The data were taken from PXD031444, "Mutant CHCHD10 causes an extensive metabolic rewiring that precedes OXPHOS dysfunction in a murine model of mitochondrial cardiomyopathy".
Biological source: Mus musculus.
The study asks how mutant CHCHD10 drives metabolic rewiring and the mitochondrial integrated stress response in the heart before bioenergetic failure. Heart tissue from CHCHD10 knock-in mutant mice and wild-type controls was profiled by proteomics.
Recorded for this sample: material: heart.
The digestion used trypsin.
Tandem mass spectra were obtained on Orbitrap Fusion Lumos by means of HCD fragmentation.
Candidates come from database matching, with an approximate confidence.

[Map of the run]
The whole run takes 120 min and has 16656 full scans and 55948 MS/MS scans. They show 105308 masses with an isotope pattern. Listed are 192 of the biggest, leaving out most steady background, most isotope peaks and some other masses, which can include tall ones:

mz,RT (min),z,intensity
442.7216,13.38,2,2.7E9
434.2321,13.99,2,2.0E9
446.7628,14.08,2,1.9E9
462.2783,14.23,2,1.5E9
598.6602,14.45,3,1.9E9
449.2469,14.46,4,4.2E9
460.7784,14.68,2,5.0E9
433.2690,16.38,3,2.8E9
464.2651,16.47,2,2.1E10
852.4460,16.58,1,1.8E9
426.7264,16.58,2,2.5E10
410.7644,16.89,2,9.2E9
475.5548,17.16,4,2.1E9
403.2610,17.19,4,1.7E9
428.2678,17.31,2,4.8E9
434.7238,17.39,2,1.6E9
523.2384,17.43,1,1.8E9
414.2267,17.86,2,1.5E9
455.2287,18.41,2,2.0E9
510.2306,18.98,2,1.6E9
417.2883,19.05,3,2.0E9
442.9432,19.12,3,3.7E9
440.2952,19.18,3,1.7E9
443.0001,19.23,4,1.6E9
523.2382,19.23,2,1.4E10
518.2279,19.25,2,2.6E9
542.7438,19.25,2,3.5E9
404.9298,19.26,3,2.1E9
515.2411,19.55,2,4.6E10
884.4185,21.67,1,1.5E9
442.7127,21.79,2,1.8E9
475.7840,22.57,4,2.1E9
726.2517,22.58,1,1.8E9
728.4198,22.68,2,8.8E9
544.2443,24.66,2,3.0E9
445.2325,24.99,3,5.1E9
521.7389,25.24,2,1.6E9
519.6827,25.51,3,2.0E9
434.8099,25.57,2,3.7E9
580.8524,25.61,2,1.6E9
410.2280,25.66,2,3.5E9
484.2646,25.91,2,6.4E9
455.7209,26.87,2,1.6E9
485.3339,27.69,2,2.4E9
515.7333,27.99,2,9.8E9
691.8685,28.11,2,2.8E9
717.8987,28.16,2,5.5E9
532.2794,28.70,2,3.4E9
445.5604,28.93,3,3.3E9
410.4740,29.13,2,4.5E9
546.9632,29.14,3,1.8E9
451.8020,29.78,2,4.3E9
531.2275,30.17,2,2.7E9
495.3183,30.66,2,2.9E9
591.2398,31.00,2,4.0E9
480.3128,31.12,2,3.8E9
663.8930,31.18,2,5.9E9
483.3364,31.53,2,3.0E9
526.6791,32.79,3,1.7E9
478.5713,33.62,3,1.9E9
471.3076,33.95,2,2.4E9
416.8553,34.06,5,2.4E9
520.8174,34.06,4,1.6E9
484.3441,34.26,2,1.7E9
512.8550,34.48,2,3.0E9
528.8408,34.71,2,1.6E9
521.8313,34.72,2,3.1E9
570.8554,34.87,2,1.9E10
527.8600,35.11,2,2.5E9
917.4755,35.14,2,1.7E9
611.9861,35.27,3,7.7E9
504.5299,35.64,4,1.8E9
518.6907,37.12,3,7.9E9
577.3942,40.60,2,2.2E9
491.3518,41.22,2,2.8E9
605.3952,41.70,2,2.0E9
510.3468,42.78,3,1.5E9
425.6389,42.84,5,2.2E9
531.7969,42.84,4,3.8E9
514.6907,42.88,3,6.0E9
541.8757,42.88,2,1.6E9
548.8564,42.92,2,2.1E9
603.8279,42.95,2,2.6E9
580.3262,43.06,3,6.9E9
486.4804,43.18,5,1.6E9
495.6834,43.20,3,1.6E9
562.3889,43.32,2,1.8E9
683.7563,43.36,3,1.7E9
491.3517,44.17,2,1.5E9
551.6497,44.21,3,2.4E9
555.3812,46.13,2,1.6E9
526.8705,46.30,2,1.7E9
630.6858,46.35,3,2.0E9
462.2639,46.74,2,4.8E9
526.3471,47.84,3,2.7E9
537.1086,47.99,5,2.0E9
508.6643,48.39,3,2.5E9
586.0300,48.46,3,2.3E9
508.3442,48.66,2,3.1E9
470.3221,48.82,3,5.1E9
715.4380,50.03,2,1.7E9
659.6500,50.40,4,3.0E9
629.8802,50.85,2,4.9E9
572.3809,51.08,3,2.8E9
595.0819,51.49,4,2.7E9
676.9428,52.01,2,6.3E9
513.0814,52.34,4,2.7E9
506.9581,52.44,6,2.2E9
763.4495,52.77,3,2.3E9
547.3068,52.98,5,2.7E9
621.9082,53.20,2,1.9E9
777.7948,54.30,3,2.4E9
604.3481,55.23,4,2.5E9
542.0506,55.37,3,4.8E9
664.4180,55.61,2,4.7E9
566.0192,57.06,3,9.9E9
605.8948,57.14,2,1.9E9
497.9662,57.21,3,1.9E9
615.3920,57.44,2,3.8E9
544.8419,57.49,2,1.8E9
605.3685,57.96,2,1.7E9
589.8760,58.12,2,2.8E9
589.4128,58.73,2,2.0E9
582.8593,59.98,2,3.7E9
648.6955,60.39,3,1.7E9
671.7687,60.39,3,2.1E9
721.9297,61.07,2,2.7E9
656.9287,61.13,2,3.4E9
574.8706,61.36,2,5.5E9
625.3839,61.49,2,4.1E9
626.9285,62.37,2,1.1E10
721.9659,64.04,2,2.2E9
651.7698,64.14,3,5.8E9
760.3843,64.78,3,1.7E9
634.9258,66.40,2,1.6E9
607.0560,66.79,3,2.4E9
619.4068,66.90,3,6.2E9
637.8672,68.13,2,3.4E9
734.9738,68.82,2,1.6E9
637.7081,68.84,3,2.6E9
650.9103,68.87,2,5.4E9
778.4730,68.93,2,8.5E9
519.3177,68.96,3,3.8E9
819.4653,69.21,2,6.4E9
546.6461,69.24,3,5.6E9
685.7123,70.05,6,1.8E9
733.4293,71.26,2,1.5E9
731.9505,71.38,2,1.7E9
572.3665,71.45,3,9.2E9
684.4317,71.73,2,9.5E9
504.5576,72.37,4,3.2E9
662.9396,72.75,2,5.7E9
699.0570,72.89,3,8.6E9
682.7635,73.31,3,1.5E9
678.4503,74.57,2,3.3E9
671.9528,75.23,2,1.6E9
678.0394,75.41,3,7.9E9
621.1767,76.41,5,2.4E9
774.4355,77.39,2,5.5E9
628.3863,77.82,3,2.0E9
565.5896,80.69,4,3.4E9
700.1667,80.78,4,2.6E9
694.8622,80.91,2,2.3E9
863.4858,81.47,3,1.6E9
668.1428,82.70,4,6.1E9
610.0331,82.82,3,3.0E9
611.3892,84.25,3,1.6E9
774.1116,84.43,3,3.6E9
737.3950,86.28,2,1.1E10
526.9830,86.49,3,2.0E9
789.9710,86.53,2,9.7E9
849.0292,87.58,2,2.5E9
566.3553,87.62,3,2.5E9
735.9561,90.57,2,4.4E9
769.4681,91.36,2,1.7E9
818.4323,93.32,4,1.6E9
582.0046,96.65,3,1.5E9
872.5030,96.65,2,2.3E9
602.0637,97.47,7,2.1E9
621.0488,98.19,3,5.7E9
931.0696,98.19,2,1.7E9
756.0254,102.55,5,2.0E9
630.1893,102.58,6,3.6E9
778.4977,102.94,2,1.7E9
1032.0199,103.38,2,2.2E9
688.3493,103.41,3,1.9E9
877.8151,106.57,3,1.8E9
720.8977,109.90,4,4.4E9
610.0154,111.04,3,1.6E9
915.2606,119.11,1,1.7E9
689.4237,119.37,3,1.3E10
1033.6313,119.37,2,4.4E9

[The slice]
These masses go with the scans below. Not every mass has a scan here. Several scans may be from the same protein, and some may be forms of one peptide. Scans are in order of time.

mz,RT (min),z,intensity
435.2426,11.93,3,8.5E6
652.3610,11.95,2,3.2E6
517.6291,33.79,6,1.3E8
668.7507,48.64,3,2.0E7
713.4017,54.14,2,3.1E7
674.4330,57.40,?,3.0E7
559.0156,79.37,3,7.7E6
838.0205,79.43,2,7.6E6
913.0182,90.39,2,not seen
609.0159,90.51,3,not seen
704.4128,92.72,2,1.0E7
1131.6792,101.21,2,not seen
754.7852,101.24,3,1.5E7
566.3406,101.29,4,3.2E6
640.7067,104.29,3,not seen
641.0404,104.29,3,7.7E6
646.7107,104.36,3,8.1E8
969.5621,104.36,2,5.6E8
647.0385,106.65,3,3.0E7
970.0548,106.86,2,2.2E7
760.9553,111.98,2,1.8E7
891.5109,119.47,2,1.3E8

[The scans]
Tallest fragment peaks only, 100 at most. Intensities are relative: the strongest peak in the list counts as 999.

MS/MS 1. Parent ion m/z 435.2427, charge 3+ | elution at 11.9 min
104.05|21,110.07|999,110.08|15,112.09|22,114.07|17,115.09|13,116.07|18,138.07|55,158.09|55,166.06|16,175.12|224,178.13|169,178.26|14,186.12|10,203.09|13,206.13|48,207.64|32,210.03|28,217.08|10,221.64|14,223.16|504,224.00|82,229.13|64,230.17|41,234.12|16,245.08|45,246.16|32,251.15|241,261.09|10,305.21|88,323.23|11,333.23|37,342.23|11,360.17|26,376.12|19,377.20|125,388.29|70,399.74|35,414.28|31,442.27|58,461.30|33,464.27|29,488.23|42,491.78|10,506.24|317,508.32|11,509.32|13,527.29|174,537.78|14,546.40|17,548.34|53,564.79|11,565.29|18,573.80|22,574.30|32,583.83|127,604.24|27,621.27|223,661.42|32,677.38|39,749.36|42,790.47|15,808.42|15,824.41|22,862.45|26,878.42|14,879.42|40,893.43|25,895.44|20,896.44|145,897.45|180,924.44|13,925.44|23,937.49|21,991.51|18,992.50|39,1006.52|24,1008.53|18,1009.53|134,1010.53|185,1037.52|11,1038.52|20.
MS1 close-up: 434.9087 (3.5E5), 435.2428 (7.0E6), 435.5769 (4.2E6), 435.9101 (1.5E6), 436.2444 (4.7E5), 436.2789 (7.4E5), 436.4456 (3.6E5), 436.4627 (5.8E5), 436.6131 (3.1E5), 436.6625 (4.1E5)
Marked peaks:
- y1 +R, 175.12
- y2 +A, 246.16
- y3 +M, 377.20
- y4 +E, 506.24
- y5 +D, 621.27
- y6^2+ +K(tmtpro), 527.29
- y7^2+ +L, 583.83
- b2 +HL, 251.15
- b3^2+ +K(tmtpro), 342.23
- b4^2+ +D, 399.74
- b5^2+ +E, 464.27
- y1-NH3, 158.09
- y2-NH3, 229.13
- y3-NH3, 360.17
- y4-H2O, 488.23
- y5-NH3, 604.24
- b3-H2O^2+, 333.23
- a2, 223.16
- internal-MA, 203.09
- internal-DE-CO, 217.08
- internal-DE, 245.08
- internal-EM, 261.09
- internal-DEM, 376.12
- internal-LK(tmtpro), 546.40
- internal-K(tmtpro)D, 548.34
- internal-LK(tmtpro)D, 661.42
- internal-K(tmtpro)DE, 677.38
- internal-LK(tmtpro)DE, 790.47
- internal-K(tmtpro)DEM, 808.42
- M immonium, 104.05
- H immonium, 110.07
- R-NH3 immonium, 112.09
- tag ion, 305.21
Candidates:
1. HLK(tmtpro)DEMAR (0.99)
From: Desmin (Des, P31001)

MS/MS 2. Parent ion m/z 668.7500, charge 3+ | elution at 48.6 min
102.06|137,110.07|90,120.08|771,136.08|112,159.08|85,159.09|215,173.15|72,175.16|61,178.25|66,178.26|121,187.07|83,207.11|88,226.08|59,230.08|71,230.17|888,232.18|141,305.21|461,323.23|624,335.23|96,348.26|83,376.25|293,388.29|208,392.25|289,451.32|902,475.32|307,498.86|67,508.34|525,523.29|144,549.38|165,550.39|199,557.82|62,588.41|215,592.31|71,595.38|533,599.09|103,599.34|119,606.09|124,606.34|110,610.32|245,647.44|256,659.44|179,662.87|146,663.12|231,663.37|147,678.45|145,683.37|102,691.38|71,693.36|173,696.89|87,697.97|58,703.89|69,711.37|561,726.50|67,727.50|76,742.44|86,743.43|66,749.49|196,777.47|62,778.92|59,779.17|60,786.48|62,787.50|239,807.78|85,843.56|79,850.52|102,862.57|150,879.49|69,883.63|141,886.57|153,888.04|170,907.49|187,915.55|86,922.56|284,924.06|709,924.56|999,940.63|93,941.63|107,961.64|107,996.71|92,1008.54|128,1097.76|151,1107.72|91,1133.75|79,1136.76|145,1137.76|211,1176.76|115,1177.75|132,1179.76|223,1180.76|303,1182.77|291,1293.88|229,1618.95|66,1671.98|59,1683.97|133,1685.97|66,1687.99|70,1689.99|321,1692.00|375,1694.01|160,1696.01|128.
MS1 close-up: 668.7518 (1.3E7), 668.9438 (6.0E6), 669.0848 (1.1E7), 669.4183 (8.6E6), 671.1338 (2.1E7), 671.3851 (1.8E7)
Marked peaks:
- y1 +K(tmtpro), 451.32
- y2 +K(tmtpro), 883.63
- y3 +L, 996.71
- y3^2+, 498.86
- y4 +T, 1097.76
- y4^2+, 549.38
- y6 +PV, 1293.88
- y6^2+, 647.44
- y7^2+ +T, 697.97
- b1 +(tmtpro)-S, 392.25
- b2 +M, 523.29
- b3 +S, 610.32
- b4 +T, 711.37
- b6 +PV, 907.49
- b7 +T, 1008.54
- b9^2+ +LK(tmtpro), 777.47
- b3-H2O, 592.31
- b4-H2O, 693.36
- a4, 683.37
- a6, 879.49
- internal-PVTLK(tmtpro), 843.56
- tag ion, 305.21
Candidates:
1. (tmtpro)-SMSTPVTLK(tmtpro)K(tmtpro) (0.99)
From: Acyl-coenzyme A thioesterase 9, mitochondrial (Acot9, Q9R0X4) (or a close relative)
Another precursor seems to contribute: (tmtpro)-AVLAQVK(tmtpro)/2 at m/z 668.95, with b2 475.32, y2 550.39, b3 588.41, b4 659.44, y3 678.45, y4 749.49, b5 787.50, y5 862.57, b6 886.57, y6 961.64

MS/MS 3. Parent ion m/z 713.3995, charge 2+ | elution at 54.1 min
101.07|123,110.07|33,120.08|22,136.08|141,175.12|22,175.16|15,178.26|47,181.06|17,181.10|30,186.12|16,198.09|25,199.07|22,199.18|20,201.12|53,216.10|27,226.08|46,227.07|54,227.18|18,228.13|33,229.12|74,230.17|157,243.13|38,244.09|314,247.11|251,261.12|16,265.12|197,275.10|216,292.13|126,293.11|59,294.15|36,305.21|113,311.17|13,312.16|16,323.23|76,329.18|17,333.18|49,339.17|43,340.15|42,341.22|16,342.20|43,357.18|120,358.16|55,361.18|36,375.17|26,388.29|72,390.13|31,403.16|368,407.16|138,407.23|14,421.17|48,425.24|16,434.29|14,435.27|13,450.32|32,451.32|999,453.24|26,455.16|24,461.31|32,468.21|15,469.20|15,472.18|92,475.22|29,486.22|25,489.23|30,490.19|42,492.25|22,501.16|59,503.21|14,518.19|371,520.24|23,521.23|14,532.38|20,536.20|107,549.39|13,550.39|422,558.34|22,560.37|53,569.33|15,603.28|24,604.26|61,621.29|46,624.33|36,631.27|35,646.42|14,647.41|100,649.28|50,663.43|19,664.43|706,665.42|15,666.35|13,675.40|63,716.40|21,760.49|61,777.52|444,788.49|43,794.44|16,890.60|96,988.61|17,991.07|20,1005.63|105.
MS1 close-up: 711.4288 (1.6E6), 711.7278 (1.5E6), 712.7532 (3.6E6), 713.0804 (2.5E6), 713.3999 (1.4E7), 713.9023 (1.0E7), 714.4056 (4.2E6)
Marked peaks:
- y1 +K(tmtpro), 451.32
- y2 +V, 550.39
- y3 +N, 664.43
- y4 +L, 777.52
- y5 +L, 890.60
- y6 +D, 1005.63
- b2 +EY, 293.11
- b3 +Q, 421.17
- b4 +D, 536.20
- b5 +L, 649.28
- y1-NH3, 434.29
- y2-H2O, 532.38
- y3-H2O, 646.42
- y3-NH3, 647.41
- y4-NH3, 760.49
- y6-NH3, 988.61
- y7-H2O^2+, 558.34
- b2-H2O, 275.10
- b3-H2O, 403.16
- b4-H2O, 518.19
- b5-H2O, 631.27
- a2, 265.12
- a5, 621.29
- internal-LL-CO, 199.18
- internal-DL-CO, 201.12
- internal-QD-CO, 216.10
- internal-LL, 227.18
- internal-LN, 228.13
- internal-DL, 229.12
- internal-QD, 244.09
- internal-YQ, 292.13
- internal-LLN, 341.22
- internal-DLL, 342.20
- internal-QDL, 357.18
- internal-YQD, 407.16
- internal-YQDL, 520.24
- Q immonium, 101.07
- Y immonium, 136.08
- tag ion, 305.21
Candidates:
1. EYQDLLNVK(tmtpro) (0.99)
From: Desmin (Des, P31001) (or a close relative)

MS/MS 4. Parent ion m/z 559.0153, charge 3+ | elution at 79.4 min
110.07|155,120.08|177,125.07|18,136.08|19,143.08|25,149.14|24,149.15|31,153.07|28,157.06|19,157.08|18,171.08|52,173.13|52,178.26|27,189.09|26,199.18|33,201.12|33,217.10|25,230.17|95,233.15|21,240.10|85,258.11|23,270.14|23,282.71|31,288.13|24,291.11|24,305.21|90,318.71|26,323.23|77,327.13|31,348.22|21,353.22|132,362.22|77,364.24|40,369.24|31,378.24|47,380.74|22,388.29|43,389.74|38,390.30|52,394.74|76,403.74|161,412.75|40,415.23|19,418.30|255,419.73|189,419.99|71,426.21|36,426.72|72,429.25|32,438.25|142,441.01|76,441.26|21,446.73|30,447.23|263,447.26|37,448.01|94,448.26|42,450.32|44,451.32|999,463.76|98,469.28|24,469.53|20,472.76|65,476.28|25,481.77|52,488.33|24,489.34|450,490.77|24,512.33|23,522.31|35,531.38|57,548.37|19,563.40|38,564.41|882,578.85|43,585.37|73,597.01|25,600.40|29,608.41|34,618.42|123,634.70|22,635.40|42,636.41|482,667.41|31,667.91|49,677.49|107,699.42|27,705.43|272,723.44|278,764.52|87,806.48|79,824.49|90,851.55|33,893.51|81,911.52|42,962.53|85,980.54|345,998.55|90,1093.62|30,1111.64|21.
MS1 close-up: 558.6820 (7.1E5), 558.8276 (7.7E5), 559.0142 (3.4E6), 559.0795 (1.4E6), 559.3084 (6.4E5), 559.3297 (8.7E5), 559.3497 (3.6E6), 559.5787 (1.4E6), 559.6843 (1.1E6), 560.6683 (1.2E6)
Marked peaks:
- y1 +K(tmtpro), 451.32
- y2 +L, 564.41
- y2^2+, 282.71
- y3 +L, 677.49
- y4 +S, 764.52
- y5 +S, 851.55
- b1 +(tmtpro)-I, 418.30
- b2 +A, 489.34
- b3 +F, 636.41
- b4 +S, 723.44
- b5 +T, 824.49
- b6 +S, 911.52
- b7 +S, 998.55
- b8 +L, 1111.64
- b4-H2O, 705.43
- b5-H2O, 806.48
- b6-H2O, 893.51
- b7-H2O, 980.54
- b8-H2O, 1093.62
- a1, 390.30
- a3, 608.41
- internal-ST-H2O, 171.08
- internal-SL-CO, 173.13
- internal-ST, 189.09
- internal-SL, 201.12
- F immonium, 120.08
- tag ion, 305.21
Candidates:
1. (tmtpro)-IAFSTSSLLK(tmtpro) (0.99)
From: Acyl-coenzyme A thioesterase 9, mitochondrial (Acot9, Q9R0X4) (or a close relative)

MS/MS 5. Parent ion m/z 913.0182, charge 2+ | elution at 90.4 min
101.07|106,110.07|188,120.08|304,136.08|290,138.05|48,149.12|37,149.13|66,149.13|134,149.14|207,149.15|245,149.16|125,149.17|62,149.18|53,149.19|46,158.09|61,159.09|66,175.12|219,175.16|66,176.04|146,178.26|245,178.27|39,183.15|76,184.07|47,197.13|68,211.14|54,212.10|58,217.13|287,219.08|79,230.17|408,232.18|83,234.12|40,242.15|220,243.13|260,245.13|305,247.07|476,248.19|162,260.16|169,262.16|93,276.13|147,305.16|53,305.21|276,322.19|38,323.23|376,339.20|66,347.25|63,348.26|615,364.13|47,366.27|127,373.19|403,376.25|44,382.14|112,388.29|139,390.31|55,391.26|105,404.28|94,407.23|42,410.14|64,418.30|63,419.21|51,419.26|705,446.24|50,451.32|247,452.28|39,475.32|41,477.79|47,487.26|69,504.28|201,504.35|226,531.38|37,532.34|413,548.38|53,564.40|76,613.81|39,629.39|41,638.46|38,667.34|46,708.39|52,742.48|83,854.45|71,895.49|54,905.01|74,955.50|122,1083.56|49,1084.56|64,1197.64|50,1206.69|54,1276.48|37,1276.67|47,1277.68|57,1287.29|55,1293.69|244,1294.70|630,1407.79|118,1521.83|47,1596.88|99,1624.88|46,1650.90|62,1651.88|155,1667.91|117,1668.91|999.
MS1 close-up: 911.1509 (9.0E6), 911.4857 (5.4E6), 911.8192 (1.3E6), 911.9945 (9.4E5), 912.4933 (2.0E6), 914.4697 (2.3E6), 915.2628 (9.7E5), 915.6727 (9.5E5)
Marked peaks:
- y1 +R, 175.12
- y2 +F, 322.19
- y7, 854.45
- y8 +T, 955.50
- y9 +Q, 1083.56
- y11 +PI, 1293.69
- b1 +(tmtpro)-N, 419.26
- b2 +L, 532.34
- b3 +P, 629.39
- b4 +I, 742.48
- y1-NH3, 158.09
- y2-NH3, 305.16
- y3-NH3, 419.21
- y11-NH3, 1276.67
- a1, 391.26
- a2, 504.35
- internal-PIQ, 339.20
- internal-LPIQ, 452.28
- Q immonium, 101.07
- F immonium, 120.08
- tag ion, 305.21
- y9 isotope, 1084.56
- y11-NH3 isotope, 1277.68
Candidates:
1. (tmtpro)-NLPIQTFSALNFR (0.99)
From: Desmin (Des, P31001)

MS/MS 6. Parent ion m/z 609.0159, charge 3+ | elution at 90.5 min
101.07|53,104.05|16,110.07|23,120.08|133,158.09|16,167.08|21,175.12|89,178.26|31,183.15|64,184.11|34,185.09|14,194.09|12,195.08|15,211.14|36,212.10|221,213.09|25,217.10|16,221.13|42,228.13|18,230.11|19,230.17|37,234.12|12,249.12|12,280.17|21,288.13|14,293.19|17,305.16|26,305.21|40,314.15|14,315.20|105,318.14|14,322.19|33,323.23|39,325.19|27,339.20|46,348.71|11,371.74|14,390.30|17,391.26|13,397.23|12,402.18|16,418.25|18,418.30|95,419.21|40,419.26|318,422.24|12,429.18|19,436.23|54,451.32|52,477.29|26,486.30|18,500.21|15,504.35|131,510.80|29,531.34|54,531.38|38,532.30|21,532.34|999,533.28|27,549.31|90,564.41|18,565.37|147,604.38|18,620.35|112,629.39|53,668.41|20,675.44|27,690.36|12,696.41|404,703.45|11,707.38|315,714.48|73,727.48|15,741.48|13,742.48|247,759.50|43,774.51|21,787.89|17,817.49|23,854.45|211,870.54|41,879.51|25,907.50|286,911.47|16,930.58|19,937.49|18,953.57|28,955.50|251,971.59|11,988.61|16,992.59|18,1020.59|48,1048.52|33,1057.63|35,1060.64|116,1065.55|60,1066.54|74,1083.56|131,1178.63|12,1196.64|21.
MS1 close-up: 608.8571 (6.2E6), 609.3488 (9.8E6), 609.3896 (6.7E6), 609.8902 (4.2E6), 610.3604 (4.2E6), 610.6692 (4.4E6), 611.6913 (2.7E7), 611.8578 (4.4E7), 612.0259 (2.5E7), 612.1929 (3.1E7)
Same neutral mass as scan 5, at another charge and at about the same time. Recurring here: that scan's b2, b3, b4, y1, y2, y7, y8 and y9.
Marked peaks:
- y1 +R, 175.12
- y2 +F, 322.19
- y3 +N, 436.23
- y4 +L, 549.31
- y5 +A, 620.35
- y6 +S, 707.38
- y7 +F, 854.45
- y8 +T, 955.50
- y9 +Q, 1083.56
- y10 +I, 1196.64
- b1 +(tmtpro)-N, 419.26
- b2 +L, 532.34
- b3 +P, 629.39
- b4 +I, 742.48
- b5 +Q, 870.54
- b6 +T, 971.59
- y1-NH3, 158.09
- y2-NH3, 305.16
- y3-NH3, 419.21
- y6-NH3, 690.36
- y8-H2O, 937.49
- y9-H2O, 1065.55
- y9-NH3, 1066.54
- y9-H2O^2+, 533.28
- y10-H2O, 1178.63
- b6-H2O, 953.57
- a1, 391.26
- a2, 504.35
- a4, 714.48
- internal-LP-CO, 183.15
- internal-LP, 211.14
- internal-QT-H2O, 212.10
- internal-TF-CO, 221.13
- internal-LN, 228.13
- internal-QT, 230.11
- internal-TF, 249.12
- internal-PIQ, 339.20
- Q immonium, 101.07
- F immonium, 120.08
- tag ion, 305.21
Candidates:
1. (tmtpro)-NLPIQTFSALNFR (0.99)
From: Desmin (Des, P31001)

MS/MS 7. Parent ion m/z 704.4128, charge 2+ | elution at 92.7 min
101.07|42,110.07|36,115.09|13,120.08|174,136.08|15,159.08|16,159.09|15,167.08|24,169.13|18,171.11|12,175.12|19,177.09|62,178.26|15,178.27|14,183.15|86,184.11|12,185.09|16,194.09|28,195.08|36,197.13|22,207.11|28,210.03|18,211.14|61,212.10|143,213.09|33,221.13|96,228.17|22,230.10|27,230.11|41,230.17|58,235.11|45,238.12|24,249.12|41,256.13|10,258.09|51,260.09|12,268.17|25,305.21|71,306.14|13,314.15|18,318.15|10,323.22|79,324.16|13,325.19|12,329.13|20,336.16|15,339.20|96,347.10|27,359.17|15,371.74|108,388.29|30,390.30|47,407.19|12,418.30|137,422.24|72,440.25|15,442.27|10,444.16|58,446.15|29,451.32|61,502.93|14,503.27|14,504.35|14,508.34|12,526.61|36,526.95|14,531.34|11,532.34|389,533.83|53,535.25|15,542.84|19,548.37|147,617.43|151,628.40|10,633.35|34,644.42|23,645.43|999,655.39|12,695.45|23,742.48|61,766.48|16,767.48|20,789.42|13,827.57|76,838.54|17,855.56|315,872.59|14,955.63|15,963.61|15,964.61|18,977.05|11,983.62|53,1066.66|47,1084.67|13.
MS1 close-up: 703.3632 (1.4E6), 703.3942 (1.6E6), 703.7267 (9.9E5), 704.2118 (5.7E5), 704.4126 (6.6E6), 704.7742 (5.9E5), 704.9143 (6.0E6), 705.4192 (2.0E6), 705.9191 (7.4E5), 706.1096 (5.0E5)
Marked peaks:
- y2 +SA, 177.09
- y3 +F, 324.16
- b1 +(tmtpro)-I, 418.30
- b2 +N, 532.34
- b3 +L, 645.43
- b4 +P, 742.48
- b5 +I, 855.56
- b6 +Q, 983.62
- b7 +T, 1084.67
- y2-H2O, 159.08
- y3-H2O, 306.14
- y4-H2O, 407.19
- y5-H2O, 535.25
- b3-NH3, 628.40
- b5-NH3, 838.54
- b7-H2O, 1066.66
- a1, 390.30
- a2, 504.35
- a3, 617.43
- a5, 827.57
- a6, 955.63
- internal-LP-CO, 183.15
- internal-FS-CO, 207.11
- internal-LP, 211.14
- internal-QT-H2O, 212.10
- internal-TF-CO, 221.13
- internal-QT, 230.11
- internal-FS, 235.11
- internal-TF, 249.12
- internal-TFS-H2O, 318.15
- internal-NLP, 325.19
- internal-TFS, 336.16
- internal-PIQ, 339.20
- internal-PIQT, 440.25
- Q immonium, 101.07
- F immonium, 120.08
- tag ion, 305.21
Candidates:
1. (tmtpro)-INLPIQTFSA (0.99)
From: Desmin (Des, P31001)

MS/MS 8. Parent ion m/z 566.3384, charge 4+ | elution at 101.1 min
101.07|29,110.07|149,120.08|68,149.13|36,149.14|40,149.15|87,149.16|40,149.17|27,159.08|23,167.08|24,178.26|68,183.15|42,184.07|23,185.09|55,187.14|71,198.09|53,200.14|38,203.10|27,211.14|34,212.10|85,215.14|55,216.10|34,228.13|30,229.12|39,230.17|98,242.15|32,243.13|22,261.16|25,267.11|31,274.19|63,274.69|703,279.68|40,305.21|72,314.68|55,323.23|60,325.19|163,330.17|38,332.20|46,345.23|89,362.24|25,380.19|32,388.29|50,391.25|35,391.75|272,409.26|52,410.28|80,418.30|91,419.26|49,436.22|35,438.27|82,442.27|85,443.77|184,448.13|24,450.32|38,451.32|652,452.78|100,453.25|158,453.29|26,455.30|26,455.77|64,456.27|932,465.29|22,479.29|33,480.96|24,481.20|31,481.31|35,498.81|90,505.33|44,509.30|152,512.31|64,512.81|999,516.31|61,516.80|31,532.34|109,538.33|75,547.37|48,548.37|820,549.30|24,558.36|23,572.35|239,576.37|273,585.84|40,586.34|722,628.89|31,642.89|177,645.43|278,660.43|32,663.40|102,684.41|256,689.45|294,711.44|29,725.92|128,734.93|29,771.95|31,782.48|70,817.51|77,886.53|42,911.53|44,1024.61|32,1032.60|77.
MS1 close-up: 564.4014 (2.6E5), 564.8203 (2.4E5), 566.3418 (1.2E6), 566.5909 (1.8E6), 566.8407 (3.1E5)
Marked peaks:
- y1 +K(tmtpro), 451.32
- y2 +P, 548.37
- y2^2+, 274.69
- y3 +D, 663.40
- y3^2+, 332.20
- b1 +(tmtpro)-N, 419.26
- b2 +I, 532.34
- b3 +I, 645.43
- b4 +H, 782.48
- b4^2+, 391.75
- b5 +E, 911.53
- b5^2+, 456.27
- b6 +L, 1024.61
- b6^2+, 512.81
- b7^2+ +F, 586.34
- b8^2+ +L, 642.89
- b9-H2O^2+, 684.41
- b10-H2O^2+, 734.93
- internal-TT-H2O, 185.09
- internal-LT-CO, 187.14
- internal-TT, 203.10
- internal-LT, 215.14
- internal-LD, 229.12
- internal-EL, 243.13
- internal-LF, 261.16
- internal-HE, 267.11
- internal-TLD, 330.17
- internal-IHE, 380.19
- H immonium, 110.07
- F immonium, 120.08
- tag ion, 305.21
Candidates:
1. (tmtpro)-NIIHELFLTTLDPK(tmtpro) (0.99)
From: Acyl-coenzyme A thioesterase 9, mitochondrial (Acot9, Q9R0X4)

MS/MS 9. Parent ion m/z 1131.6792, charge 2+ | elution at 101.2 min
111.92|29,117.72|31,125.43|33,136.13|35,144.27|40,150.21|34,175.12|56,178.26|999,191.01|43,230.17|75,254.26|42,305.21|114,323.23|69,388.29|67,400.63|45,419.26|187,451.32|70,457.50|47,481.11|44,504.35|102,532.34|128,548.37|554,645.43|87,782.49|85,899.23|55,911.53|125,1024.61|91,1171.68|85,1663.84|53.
The same neutral mass as scan 8, at another charge and at about the same time. The peaks in common include that scan's b1, b2, b3, b4, b5, b6, y1 and y2.
Marked peaks:
- y1 +K(tmtpro), 451.32
- y2 +P, 548.37
- b1 +(tmtpro)-N, 419.26
- b2 +I, 532.34
- b3 +I, 645.43
- b4 +H, 782.49
- b5 +E, 911.53
- b6 +L, 1024.61
- b7 +F, 1171.68
- a2, 504.35
- tag ion, 305.21
Candidates:
1. (tmtpro)-NIIHELFLTTLDPK(tmtpro) (0.90)
From: Acyl-coenzyme A thioesterase 9, mitochondrial (Acot9, Q9R0X4)

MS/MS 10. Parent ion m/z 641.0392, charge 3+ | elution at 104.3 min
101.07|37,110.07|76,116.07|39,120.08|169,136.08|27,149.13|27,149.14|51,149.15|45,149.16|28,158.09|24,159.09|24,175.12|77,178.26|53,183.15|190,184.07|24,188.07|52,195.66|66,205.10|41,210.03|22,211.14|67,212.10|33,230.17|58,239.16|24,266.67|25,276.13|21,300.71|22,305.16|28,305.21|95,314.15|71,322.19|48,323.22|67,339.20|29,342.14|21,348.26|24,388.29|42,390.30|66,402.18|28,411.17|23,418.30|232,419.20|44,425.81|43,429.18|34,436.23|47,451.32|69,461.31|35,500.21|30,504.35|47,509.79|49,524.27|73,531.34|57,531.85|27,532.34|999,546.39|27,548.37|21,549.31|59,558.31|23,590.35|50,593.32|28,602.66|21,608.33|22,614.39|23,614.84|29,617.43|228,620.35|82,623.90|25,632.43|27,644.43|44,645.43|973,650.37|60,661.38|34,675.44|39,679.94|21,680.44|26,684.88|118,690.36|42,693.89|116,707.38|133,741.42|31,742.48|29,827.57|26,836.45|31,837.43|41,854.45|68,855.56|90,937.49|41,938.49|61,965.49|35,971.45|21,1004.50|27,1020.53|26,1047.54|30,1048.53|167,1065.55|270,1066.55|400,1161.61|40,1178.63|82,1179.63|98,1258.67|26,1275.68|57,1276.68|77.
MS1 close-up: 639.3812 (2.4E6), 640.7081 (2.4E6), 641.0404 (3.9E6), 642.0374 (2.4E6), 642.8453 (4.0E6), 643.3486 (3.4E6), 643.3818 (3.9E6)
Marked peaks:
- y1 +R, 175.12
- y2 +F, 322.19
- y3 +N, 436.23
- y4 +L, 549.31
- y5 +A, 620.35
- y6 +S, 707.38
- y7 +F, 854.45
- b1 +(tmtpro)-I, 418.30
- b2 +N, 532.34
- b3 +L, 645.43
- b4 +P, 742.48
- b5 +I, 855.56
- y1-NH3, 158.09
- y2-NH3, 305.16
- y3-NH3, 419.20
- y6-NH3, 690.36
- y7-H2O, 836.45
- y7-NH3, 837.43
- y8-H2O, 937.49
- y9-H2O, 1048.53
- y10-H2O, 1161.61
- y11-H2O, 1258.67
- a1, 390.30
- a2, 504.35
- a3, 617.43
- a5, 827.57
- internal-LP-CO, 183.15
- internal-LP, 211.14
- F immonium, 120.08
- tag ion, 305.21
Candidates:
1. (tmtpro)-INLPIQ(-nh3)TFSALNFR (0.40)
From: Desmin (Des, P31001), if the peptide is right

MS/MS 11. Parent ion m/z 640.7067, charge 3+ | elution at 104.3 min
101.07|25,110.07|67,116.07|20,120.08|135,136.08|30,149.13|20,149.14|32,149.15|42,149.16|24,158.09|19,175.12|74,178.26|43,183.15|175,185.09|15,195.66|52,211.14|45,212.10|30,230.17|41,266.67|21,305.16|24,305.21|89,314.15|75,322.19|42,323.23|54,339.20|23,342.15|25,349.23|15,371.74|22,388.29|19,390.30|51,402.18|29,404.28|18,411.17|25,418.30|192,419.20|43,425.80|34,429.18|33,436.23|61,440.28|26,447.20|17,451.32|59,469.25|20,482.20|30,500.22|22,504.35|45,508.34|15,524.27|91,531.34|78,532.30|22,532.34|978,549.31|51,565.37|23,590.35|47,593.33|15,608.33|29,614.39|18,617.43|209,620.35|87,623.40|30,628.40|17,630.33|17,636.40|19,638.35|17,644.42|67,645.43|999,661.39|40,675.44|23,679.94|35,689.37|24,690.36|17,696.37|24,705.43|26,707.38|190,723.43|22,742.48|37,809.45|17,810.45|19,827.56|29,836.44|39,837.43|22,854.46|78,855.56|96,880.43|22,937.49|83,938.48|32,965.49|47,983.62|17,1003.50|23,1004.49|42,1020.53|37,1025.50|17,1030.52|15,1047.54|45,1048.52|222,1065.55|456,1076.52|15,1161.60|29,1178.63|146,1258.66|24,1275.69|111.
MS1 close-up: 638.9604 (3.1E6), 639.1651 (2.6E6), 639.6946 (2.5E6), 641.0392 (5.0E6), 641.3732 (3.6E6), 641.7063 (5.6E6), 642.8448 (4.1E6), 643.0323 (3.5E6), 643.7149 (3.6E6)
Compared with scan 6, this peptide measures about 95.07 Da heavier. Recurring here: that scan's y1, y2, y3, y4, y5, y6 and y7. Moved by the same mass: that scan's y9 to 1178.63 (y10 here).
Marked peaks:
- y1 +R, 175.12
- y2 +F, 322.19
- y3 +N, 436.23
- y4 +L, 549.31
- y5 +A, 620.35
- y6 +S, 707.38
- y7 +F, 854.46
- y8 +T(-h2o), 937.49
- y8^2+, 469.25
- y9 +Q, 1065.55
- y10 +I, 1178.63
- y11 +P, 1275.69
- y11^2+, 638.35
- b1 +(tmtpro)-I, 418.30
- b2 +N, 532.34
- b3 +L, 645.43
- b4 +P, 742.48
- b5 +I, 855.56
- b6 +Q, 983.62
- y1-NH3, 158.09
- y2-NH3, 305.16
- y3-NH3, 419.20
- y6-H2O, 689.37
- y6-NH3, 690.36
- y7-H2O, 836.44
- y7-NH3, 837.43
- y9-H2O, 1047.54
- y9-NH3, 1048.52
- y9-H2O^2+, 524.27
- y10-NH3, 1161.60
- y11-NH3, 1258.66
- b3-NH3, 628.40
- a1, 390.30
- a2, 504.35
- a3, 617.43
- a5, 827.56
- internal-LP-CO, 183.15
- internal-LP, 211.14
- internal-QT(-h2o), 212.10
- internal-PIQ, 339.20
- Q immonium, 101.07
- F immonium, 120.08
- tag ion, 305.21
Candidates:
1. (tmtpro)-INLPIQT(-h2o)FSALNFR (0.90)
From: Desmin (Des, P31001)

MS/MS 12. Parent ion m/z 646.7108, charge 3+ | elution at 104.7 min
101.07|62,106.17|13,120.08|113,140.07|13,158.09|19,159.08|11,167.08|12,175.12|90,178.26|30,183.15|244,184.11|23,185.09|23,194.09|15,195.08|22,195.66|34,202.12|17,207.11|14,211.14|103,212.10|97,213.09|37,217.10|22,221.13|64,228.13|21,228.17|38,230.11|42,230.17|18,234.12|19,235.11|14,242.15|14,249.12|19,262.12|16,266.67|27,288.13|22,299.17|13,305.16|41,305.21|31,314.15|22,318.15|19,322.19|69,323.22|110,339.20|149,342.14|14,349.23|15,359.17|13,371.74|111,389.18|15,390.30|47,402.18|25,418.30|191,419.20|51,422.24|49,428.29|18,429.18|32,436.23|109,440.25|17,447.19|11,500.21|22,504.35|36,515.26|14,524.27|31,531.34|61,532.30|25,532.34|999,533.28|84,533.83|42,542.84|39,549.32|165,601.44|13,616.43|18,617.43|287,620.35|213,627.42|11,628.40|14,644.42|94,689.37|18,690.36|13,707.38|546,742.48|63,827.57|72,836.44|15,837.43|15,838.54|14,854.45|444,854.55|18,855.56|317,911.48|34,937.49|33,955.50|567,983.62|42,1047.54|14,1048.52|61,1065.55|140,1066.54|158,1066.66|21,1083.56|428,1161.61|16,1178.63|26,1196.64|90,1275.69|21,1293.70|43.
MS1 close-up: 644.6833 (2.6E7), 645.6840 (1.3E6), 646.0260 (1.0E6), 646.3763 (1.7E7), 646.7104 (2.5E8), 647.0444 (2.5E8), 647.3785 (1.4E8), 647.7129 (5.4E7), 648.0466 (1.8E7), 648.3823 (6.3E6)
Relative to scan 11, this peptide measures about 18.01 Da heavier. The peaks in common include that scan's b6, y1, y2, y3, y4, y5, y6 and y7. Shifted by that mass: scan 11's y8 to 955.50, y9 to 1083.56, y10 to 1196.64, y11 to 1293.70.
Marked peaks:
- y1 +R, 175.12
- y2 +F, 322.19
- y3 +N, 436.23
- y4 +L, 549.32
- y5 +A, 620.35
- y6 +S, 707.38
- y7 +F, 854.45
- y8 +T, 955.50
- y9 +Q, 1083.56
- y10 +I, 1196.64
- y11 +P, 1293.70
- b1 +(tmtpro)-I, 418.30
- b2 +N, 532.34
- b4 +LP, 742.48
- b5 +I, 855.56
- b6 +Q, 983.62
- y1-NH3, 158.09
- y2-NH3, 305.16
- y3-NH3, 419.20
- y6-H2O, 689.37
- y6-NH3, 690.36
- y7-H2O, 836.44
- y8-H2O, 937.49
- y9-H2O, 1065.55
- y9-NH3, 1066.54
- y9-H2O^2+, 533.28
- y10-H2O, 1178.63
- y11-H2O, 1275.69
- b3-H2O, 627.42
- b3-NH3, 628.40
- b5-NH3, 838.54
- b7-H2O, 1066.66
- a1, 390.30
- a2, 504.35
- a3, 617.43
- a5, 827.57
- internal-SA, 159.08
- internal-LP-CO, 183.15
- internal-QT-CO, 202.12
- internal-FS-CO, 207.11
- internal-LP, 211.14
- internal-QT-H2O, 212.10
- internal-FS-H2O, 217.10
- internal-TF-CO, 221.13
- internal-NL, 228.13
- internal-QT, 230.11
- internal-NF-CO, 234.12
- internal-FS, 235.11
- internal-IQ, 242.15
- internal-TF, 249.12
- internal-NF, 262.12
- internal-ALN, 299.17
- internal-PIQ, 339.20
- internal-PIQT, 440.25
- Q immonium, 101.07
- F immonium, 120.08
- tag ion, 305.21
Candidates:
1. (tmtpro)-INLPIQTFSALNFR (0.99)
From: Desmin (Des, P31001)

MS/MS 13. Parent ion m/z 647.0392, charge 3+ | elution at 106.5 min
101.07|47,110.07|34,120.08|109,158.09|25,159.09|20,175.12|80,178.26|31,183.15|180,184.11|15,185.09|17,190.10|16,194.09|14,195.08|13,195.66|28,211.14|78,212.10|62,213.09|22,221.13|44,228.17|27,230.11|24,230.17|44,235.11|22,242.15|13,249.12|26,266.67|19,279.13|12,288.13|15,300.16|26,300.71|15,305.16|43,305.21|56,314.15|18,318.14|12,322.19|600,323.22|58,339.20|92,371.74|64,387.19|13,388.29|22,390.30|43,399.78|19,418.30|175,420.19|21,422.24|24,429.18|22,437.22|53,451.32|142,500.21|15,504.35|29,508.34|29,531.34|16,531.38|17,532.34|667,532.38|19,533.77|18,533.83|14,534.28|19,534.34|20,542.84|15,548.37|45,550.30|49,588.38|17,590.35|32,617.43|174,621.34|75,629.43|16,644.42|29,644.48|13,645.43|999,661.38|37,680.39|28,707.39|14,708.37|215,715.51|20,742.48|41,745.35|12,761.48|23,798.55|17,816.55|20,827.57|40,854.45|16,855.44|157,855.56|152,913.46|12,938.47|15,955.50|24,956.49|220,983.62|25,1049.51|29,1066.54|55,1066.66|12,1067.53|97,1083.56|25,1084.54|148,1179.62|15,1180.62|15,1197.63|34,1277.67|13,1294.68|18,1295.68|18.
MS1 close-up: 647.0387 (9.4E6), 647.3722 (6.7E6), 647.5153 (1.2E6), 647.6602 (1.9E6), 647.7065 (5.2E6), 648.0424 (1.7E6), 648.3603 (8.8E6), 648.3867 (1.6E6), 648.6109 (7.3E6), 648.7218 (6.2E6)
Compared with scan 12, the neutral mass is about 0.99 Da heavier. Recurring here: scan 12's b1, b2, b4, b5, b6, y1 and y2. Moved by the same mass: scan 12's y3 to 437.22, y4 to 550.30, y5 to 621.34, y6 to 708.37, y7 to 855.44.
Marked peaks:
- y1 +R, 175.12
- y2 +F, 322.19
- y3 +N(deam), 437.22
- y4 +L, 550.30
- y5 +A, 621.34
- y6 +S, 708.37
- y7 +F, 855.44
- y8 +T, 956.49
- y9 +Q, 1084.54
- y10 +I, 1197.63
- y11 +P, 1294.68
- b1 +(tmtpro)-I, 418.30
- b2 +N, 532.34
- b3 +L, 645.43
- b4 +P, 742.48
- b5 +I, 855.56
- b6 +Q, 983.62
- y1-NH3, 158.09
- y2-NH3, 305.16
- y3-NH3, 420.19
- y8-H2O, 938.47
- y9-H2O, 1066.54
- y9-H2O^2+, 533.77
- y10-H2O, 1179.62
- b7-H2O, 1066.66
- a1, 390.30
- a2, 504.35
- a3, 617.43
- a5, 827.57
- internal-LP-CO, 183.15
- internal-LP, 211.14
- internal-QT-H2O, 212.10
- internal-TF-CO, 221.13
- internal-QT, 230.11
- internal-FS, 235.11
- internal-IQ, 242.15
- internal-TF, 249.12
- internal-ALN(deam), 300.16
- internal-PIQ, 339.20
- internal-SALN(deam), 387.19
- Q immonium, 101.07
- F immonium, 120.08
- tag ion, 305.21
- y9-H2O^2+ isotope, 534.28
- y10-H2O isotope, 1180.62
- y11 isotope, 1295.68
Candidates:
1. (tmtpro)-INLPIQTFSALN(deam)FR (0.99)
From: Desmin (Des, P31001)

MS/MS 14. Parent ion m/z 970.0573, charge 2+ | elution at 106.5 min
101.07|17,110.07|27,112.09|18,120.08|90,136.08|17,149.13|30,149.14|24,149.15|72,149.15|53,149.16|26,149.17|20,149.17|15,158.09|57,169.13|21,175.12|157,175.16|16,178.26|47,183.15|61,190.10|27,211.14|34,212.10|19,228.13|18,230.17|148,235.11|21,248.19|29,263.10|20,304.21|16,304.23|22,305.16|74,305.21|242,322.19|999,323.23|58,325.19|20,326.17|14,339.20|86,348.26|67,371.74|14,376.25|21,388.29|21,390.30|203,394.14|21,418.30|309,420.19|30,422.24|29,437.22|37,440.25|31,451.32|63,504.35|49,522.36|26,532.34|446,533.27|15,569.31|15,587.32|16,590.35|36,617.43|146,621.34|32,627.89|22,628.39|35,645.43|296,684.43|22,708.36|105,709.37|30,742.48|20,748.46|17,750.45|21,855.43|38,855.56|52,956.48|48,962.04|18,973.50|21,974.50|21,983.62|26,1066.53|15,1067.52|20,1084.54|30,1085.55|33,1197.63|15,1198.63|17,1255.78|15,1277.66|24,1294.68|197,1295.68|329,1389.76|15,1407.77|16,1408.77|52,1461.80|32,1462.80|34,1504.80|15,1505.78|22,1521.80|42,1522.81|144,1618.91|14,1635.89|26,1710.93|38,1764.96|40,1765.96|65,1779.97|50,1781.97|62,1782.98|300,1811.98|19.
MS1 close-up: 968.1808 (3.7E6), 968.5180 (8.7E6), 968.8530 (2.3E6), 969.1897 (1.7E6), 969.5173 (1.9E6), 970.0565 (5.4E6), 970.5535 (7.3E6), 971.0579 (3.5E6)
The same neutral mass as scan 13, in a different charge state and at about the same time. The peaks in common include scan 13's y2, y3, y5, y7, y8, y9, y10 and y11.
Marked peaks:
- y1 +R, 175.12
- y2 +F, 322.19
- y3 +N(deam), 437.22
- y5 +AL, 621.34
- y7 +FS, 855.43
- y8 +T, 956.48
- y9 +Q, 1084.54
- y10 +I, 1197.63
- y11 +P, 1294.68
- y12 +L, 1407.77
- y13 +N, 1521.80
- b1 +(tmtpro)-I, 418.30
- b2 +N, 532.34
- b3 +L, 645.43
- b4 +P, 742.48
- b5 +I, 855.56
- b6 +Q, 983.62
- y1-NH3, 158.09
- y2-NH3, 305.16
- y3-NH3, 420.19
- y4-NH3, 533.27
- y9-H2O, 1066.53
- y9-NH3, 1067.52
- y11-NH3, 1277.66
- y12-H2O, 1389.76
- a1, 390.30
- a2, 504.35
- a3, 617.43
- internal-LP-CO, 183.15
- internal-LP, 211.14
- internal-NL, 228.13
- internal-FS, 235.11
- internal-N(deam)F, 263.10
- internal-NLP, 325.19
- internal-PIQ, 339.20
- internal-PIQT, 440.25
- internal-PIQTF, 587.32
- Q immonium, 101.07
- R-NH3 immonium, 112.09
- F immonium, 120.08
- tag ion, 305.21
- y9 isotope, 1085.55
Candidates:
1. (tmtpro)-INLPIQTFSALN(deam)FR (0.99)
From: Desmin (Des, P31001)

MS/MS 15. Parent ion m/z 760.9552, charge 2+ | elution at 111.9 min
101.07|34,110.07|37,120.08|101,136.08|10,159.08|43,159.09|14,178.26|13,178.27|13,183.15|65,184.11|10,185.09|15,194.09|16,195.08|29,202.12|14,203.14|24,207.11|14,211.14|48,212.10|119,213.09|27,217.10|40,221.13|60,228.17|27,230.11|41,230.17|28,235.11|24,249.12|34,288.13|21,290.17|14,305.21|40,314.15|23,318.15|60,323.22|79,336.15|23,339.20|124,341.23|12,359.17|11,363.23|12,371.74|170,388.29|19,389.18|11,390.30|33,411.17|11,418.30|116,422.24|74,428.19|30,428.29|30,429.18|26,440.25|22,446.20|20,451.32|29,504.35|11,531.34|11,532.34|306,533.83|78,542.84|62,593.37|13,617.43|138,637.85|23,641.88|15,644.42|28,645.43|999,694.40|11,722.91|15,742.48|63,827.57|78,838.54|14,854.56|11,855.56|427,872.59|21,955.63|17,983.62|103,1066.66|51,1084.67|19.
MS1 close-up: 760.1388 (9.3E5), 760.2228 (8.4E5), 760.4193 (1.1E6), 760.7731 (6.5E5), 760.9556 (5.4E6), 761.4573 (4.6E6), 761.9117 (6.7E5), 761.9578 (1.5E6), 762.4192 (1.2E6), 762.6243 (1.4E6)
Against scan 7, this peptide measures about 113.08 Da heavier. The peaks in common include scan 7's b1, b2, b3, b4, b5, b6 and b7. Shifted by that mass: scan 7's y2 to 290.17 (y3 here).
Marked peaks:
- y2 +AL, 203.14
- y3 +S, 290.17
- b1 +(tmtpro)-I, 418.30
- b2 +N, 532.34
- b3 +L, 645.43
- b4 +P, 742.48
- b5 +I, 855.56
- b6 +Q, 983.62
- b7 +T, 1084.67
- b5-NH3, 838.54
- b7-H2O, 1066.66
- a1, 390.30
- a2, 504.35
- a3, 617.43
- a5, 827.57
- a6, 955.63
- internal-SA, 159.08
- internal-LP-CO, 183.15
- internal-QT-CO, 202.12
- internal-FS-CO, 207.11
- internal-LP, 211.14
- internal-QT-H2O, 212.10
- internal-FS-H2O, 217.10
- internal-TF-CO, 221.13
- internal-QT, 230.11
- internal-FS, 235.11
- internal-TF, 249.12
- internal-TFS-H2O, 318.15
- internal-TFS, 336.15
- internal-PIQ, 339.20
- internal-PIQT, 440.25
- Q immonium, 101.07
- F immonium, 120.08
- tag ion, 305.21
Candidates:
1. (tmtpro)-INLPIQTFSAL (0.99)
From: Desmin (Des, P31001)

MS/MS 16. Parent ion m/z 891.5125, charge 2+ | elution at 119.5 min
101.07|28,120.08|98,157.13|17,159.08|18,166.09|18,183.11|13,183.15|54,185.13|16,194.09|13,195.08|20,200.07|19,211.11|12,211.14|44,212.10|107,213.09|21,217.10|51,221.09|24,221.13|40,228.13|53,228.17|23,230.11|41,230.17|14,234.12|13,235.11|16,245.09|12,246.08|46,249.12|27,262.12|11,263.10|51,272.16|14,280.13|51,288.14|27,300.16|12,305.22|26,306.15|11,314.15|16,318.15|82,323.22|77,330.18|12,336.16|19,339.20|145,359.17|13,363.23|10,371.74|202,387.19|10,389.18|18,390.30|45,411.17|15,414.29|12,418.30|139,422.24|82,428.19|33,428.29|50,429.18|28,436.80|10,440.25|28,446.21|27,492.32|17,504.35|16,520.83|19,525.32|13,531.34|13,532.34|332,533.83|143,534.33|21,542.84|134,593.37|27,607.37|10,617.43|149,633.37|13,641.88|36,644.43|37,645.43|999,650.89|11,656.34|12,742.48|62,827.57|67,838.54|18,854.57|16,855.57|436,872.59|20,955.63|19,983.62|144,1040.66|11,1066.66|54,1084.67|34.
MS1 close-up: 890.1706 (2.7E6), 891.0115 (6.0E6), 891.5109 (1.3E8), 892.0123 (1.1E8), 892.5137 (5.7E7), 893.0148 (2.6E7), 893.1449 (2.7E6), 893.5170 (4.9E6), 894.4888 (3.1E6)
Compared with scan 12, this peptide measures about 156.10 Da lighter. Shared peaks include scan 12's b1, b2, b4, b5 and b6. Shifted by that mass: scan 12's y2 to 166.09 (y1 here), y3 to 280.13 (y2 here).
Marked peaks:
- y1 +F, 166.09
- y2 +N, 280.13
- b1 +(tmtpro)-I, 418.30
- b2 +N, 532.34
- b3 +L, 645.43
- b4 +P, 742.48
- b5 +I, 855.57
- b6 +Q, 983.62
- b7 +T, 1084.67
- y2-H2O, 262.12
- y2-NH3, 263.10
- b5-NH3, 838.54
- b7-H2O, 1066.66
- a1, 390.30
- a2, 504.35
- a3, 617.43
- a5, 827.57
- a6, 955.63
- internal-AL-CO, 157.13
- internal-SA, 159.08
- internal-LP-CO, 183.15
- internal-AL, 185.13
- internal-LP, 211.14
- internal-QT-H2O, 212.10
- internal-FS-H2O, 217.10
- internal-TF-CO, 221.13
- internal-NL, 228.13
- internal-QT, 230.11
- internal-FS, 235.11
- internal-TF, 249.12
- internal-SAL, 272.16
- internal-FSA-H2O, 288.14
- internal-FSA, 306.15
- internal-TFS-H2O, 318.15
- internal-TFS, 336.16
- internal-PIQ, 339.20
- internal-PIQT, 440.25
- Q immonium, 101.07
- F immonium, 120.08
- tag ion, 305.22
Candidates:
1. (tmtpro)-INLPIQTFSALNF (0.99)
From: Desmin (Des, P31001)

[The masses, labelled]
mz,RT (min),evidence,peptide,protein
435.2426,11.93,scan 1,HLK(tmtpro)DEMAR,Des
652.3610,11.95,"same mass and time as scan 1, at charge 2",HLK(tmtpro)DEMAR,Des
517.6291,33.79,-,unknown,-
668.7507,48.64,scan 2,(tmtpro)-SMSTPVTLK(tmtpro)K(tmtpro),Acot9 (or a close relative)
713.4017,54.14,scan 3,EYQDLLNVK(tmtpro),Des (or a close relative)
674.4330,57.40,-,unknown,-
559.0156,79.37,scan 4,(tmtpro)-IAFSTSSLLK(tmtpro),Acot9 (or a close relative)
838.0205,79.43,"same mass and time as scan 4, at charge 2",(tmtpro)-IAFSTSSLLK(tmtpro),Acot9 (or a close relative)
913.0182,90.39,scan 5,(tmtpro)-NLPIQTFSALNFR,Des
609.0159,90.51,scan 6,(tmtpro)-NLPIQTFSALNFR,Des
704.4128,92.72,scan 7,(tmtpro)-INLPIQTFSA,Des
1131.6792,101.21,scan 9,(tmtpro)-NIIHELFLTTLDPK(tmtpro),Acot9
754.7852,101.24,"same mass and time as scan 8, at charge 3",(tmtpro)-NIIHELFLTTLDPK(tmtpro),Acot9
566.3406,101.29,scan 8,(tmtpro)-NIIHELFLTTLDPK(tmtpro),Acot9
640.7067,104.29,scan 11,(tmtpro)-INLPIQT(-h2o)FSALNFR,Des
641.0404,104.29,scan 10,(tmtpro)-INLPIQ(-nh3)TFSALNFR (only a guess),"Des, if the peptide is right"
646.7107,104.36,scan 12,(tmtpro)-INLPIQTFSALNFR,Des
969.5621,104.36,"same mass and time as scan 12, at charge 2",(tmtpro)-INLPIQTFSALNFR,Des
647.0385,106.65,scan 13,(tmtpro)-INLPIQTFSALN(deam)FR,Des
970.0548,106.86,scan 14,(tmtpro)-INLPIQTFSALN(deam)FR,Des
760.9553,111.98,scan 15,(tmtpro)-INLPIQTFSAL,Des
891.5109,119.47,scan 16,(tmtpro)-INLPIQTFSALNF,Des

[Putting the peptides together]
- Scans 1, 3, 5, 6, 7, 11, 12, 13, 14, 15 and 16: 7 peptides of Desmin (Des, P31001). These scans cover residues 375-382, 386-394 and 415-428 of its 469 residues. 1 of the peptides could also come from a close relative. Scan 10 may belong here too.
- Scans 2, 4, 8 and 9: 3 peptides of Acyl-coenzyme A thioesterase 9, mitochondrial (Acot9, Q9R0X4). These scans cover residues 241-250, 259-272 and 424-433 of its 439 residues. 2 of the peptides could also come from a close relative.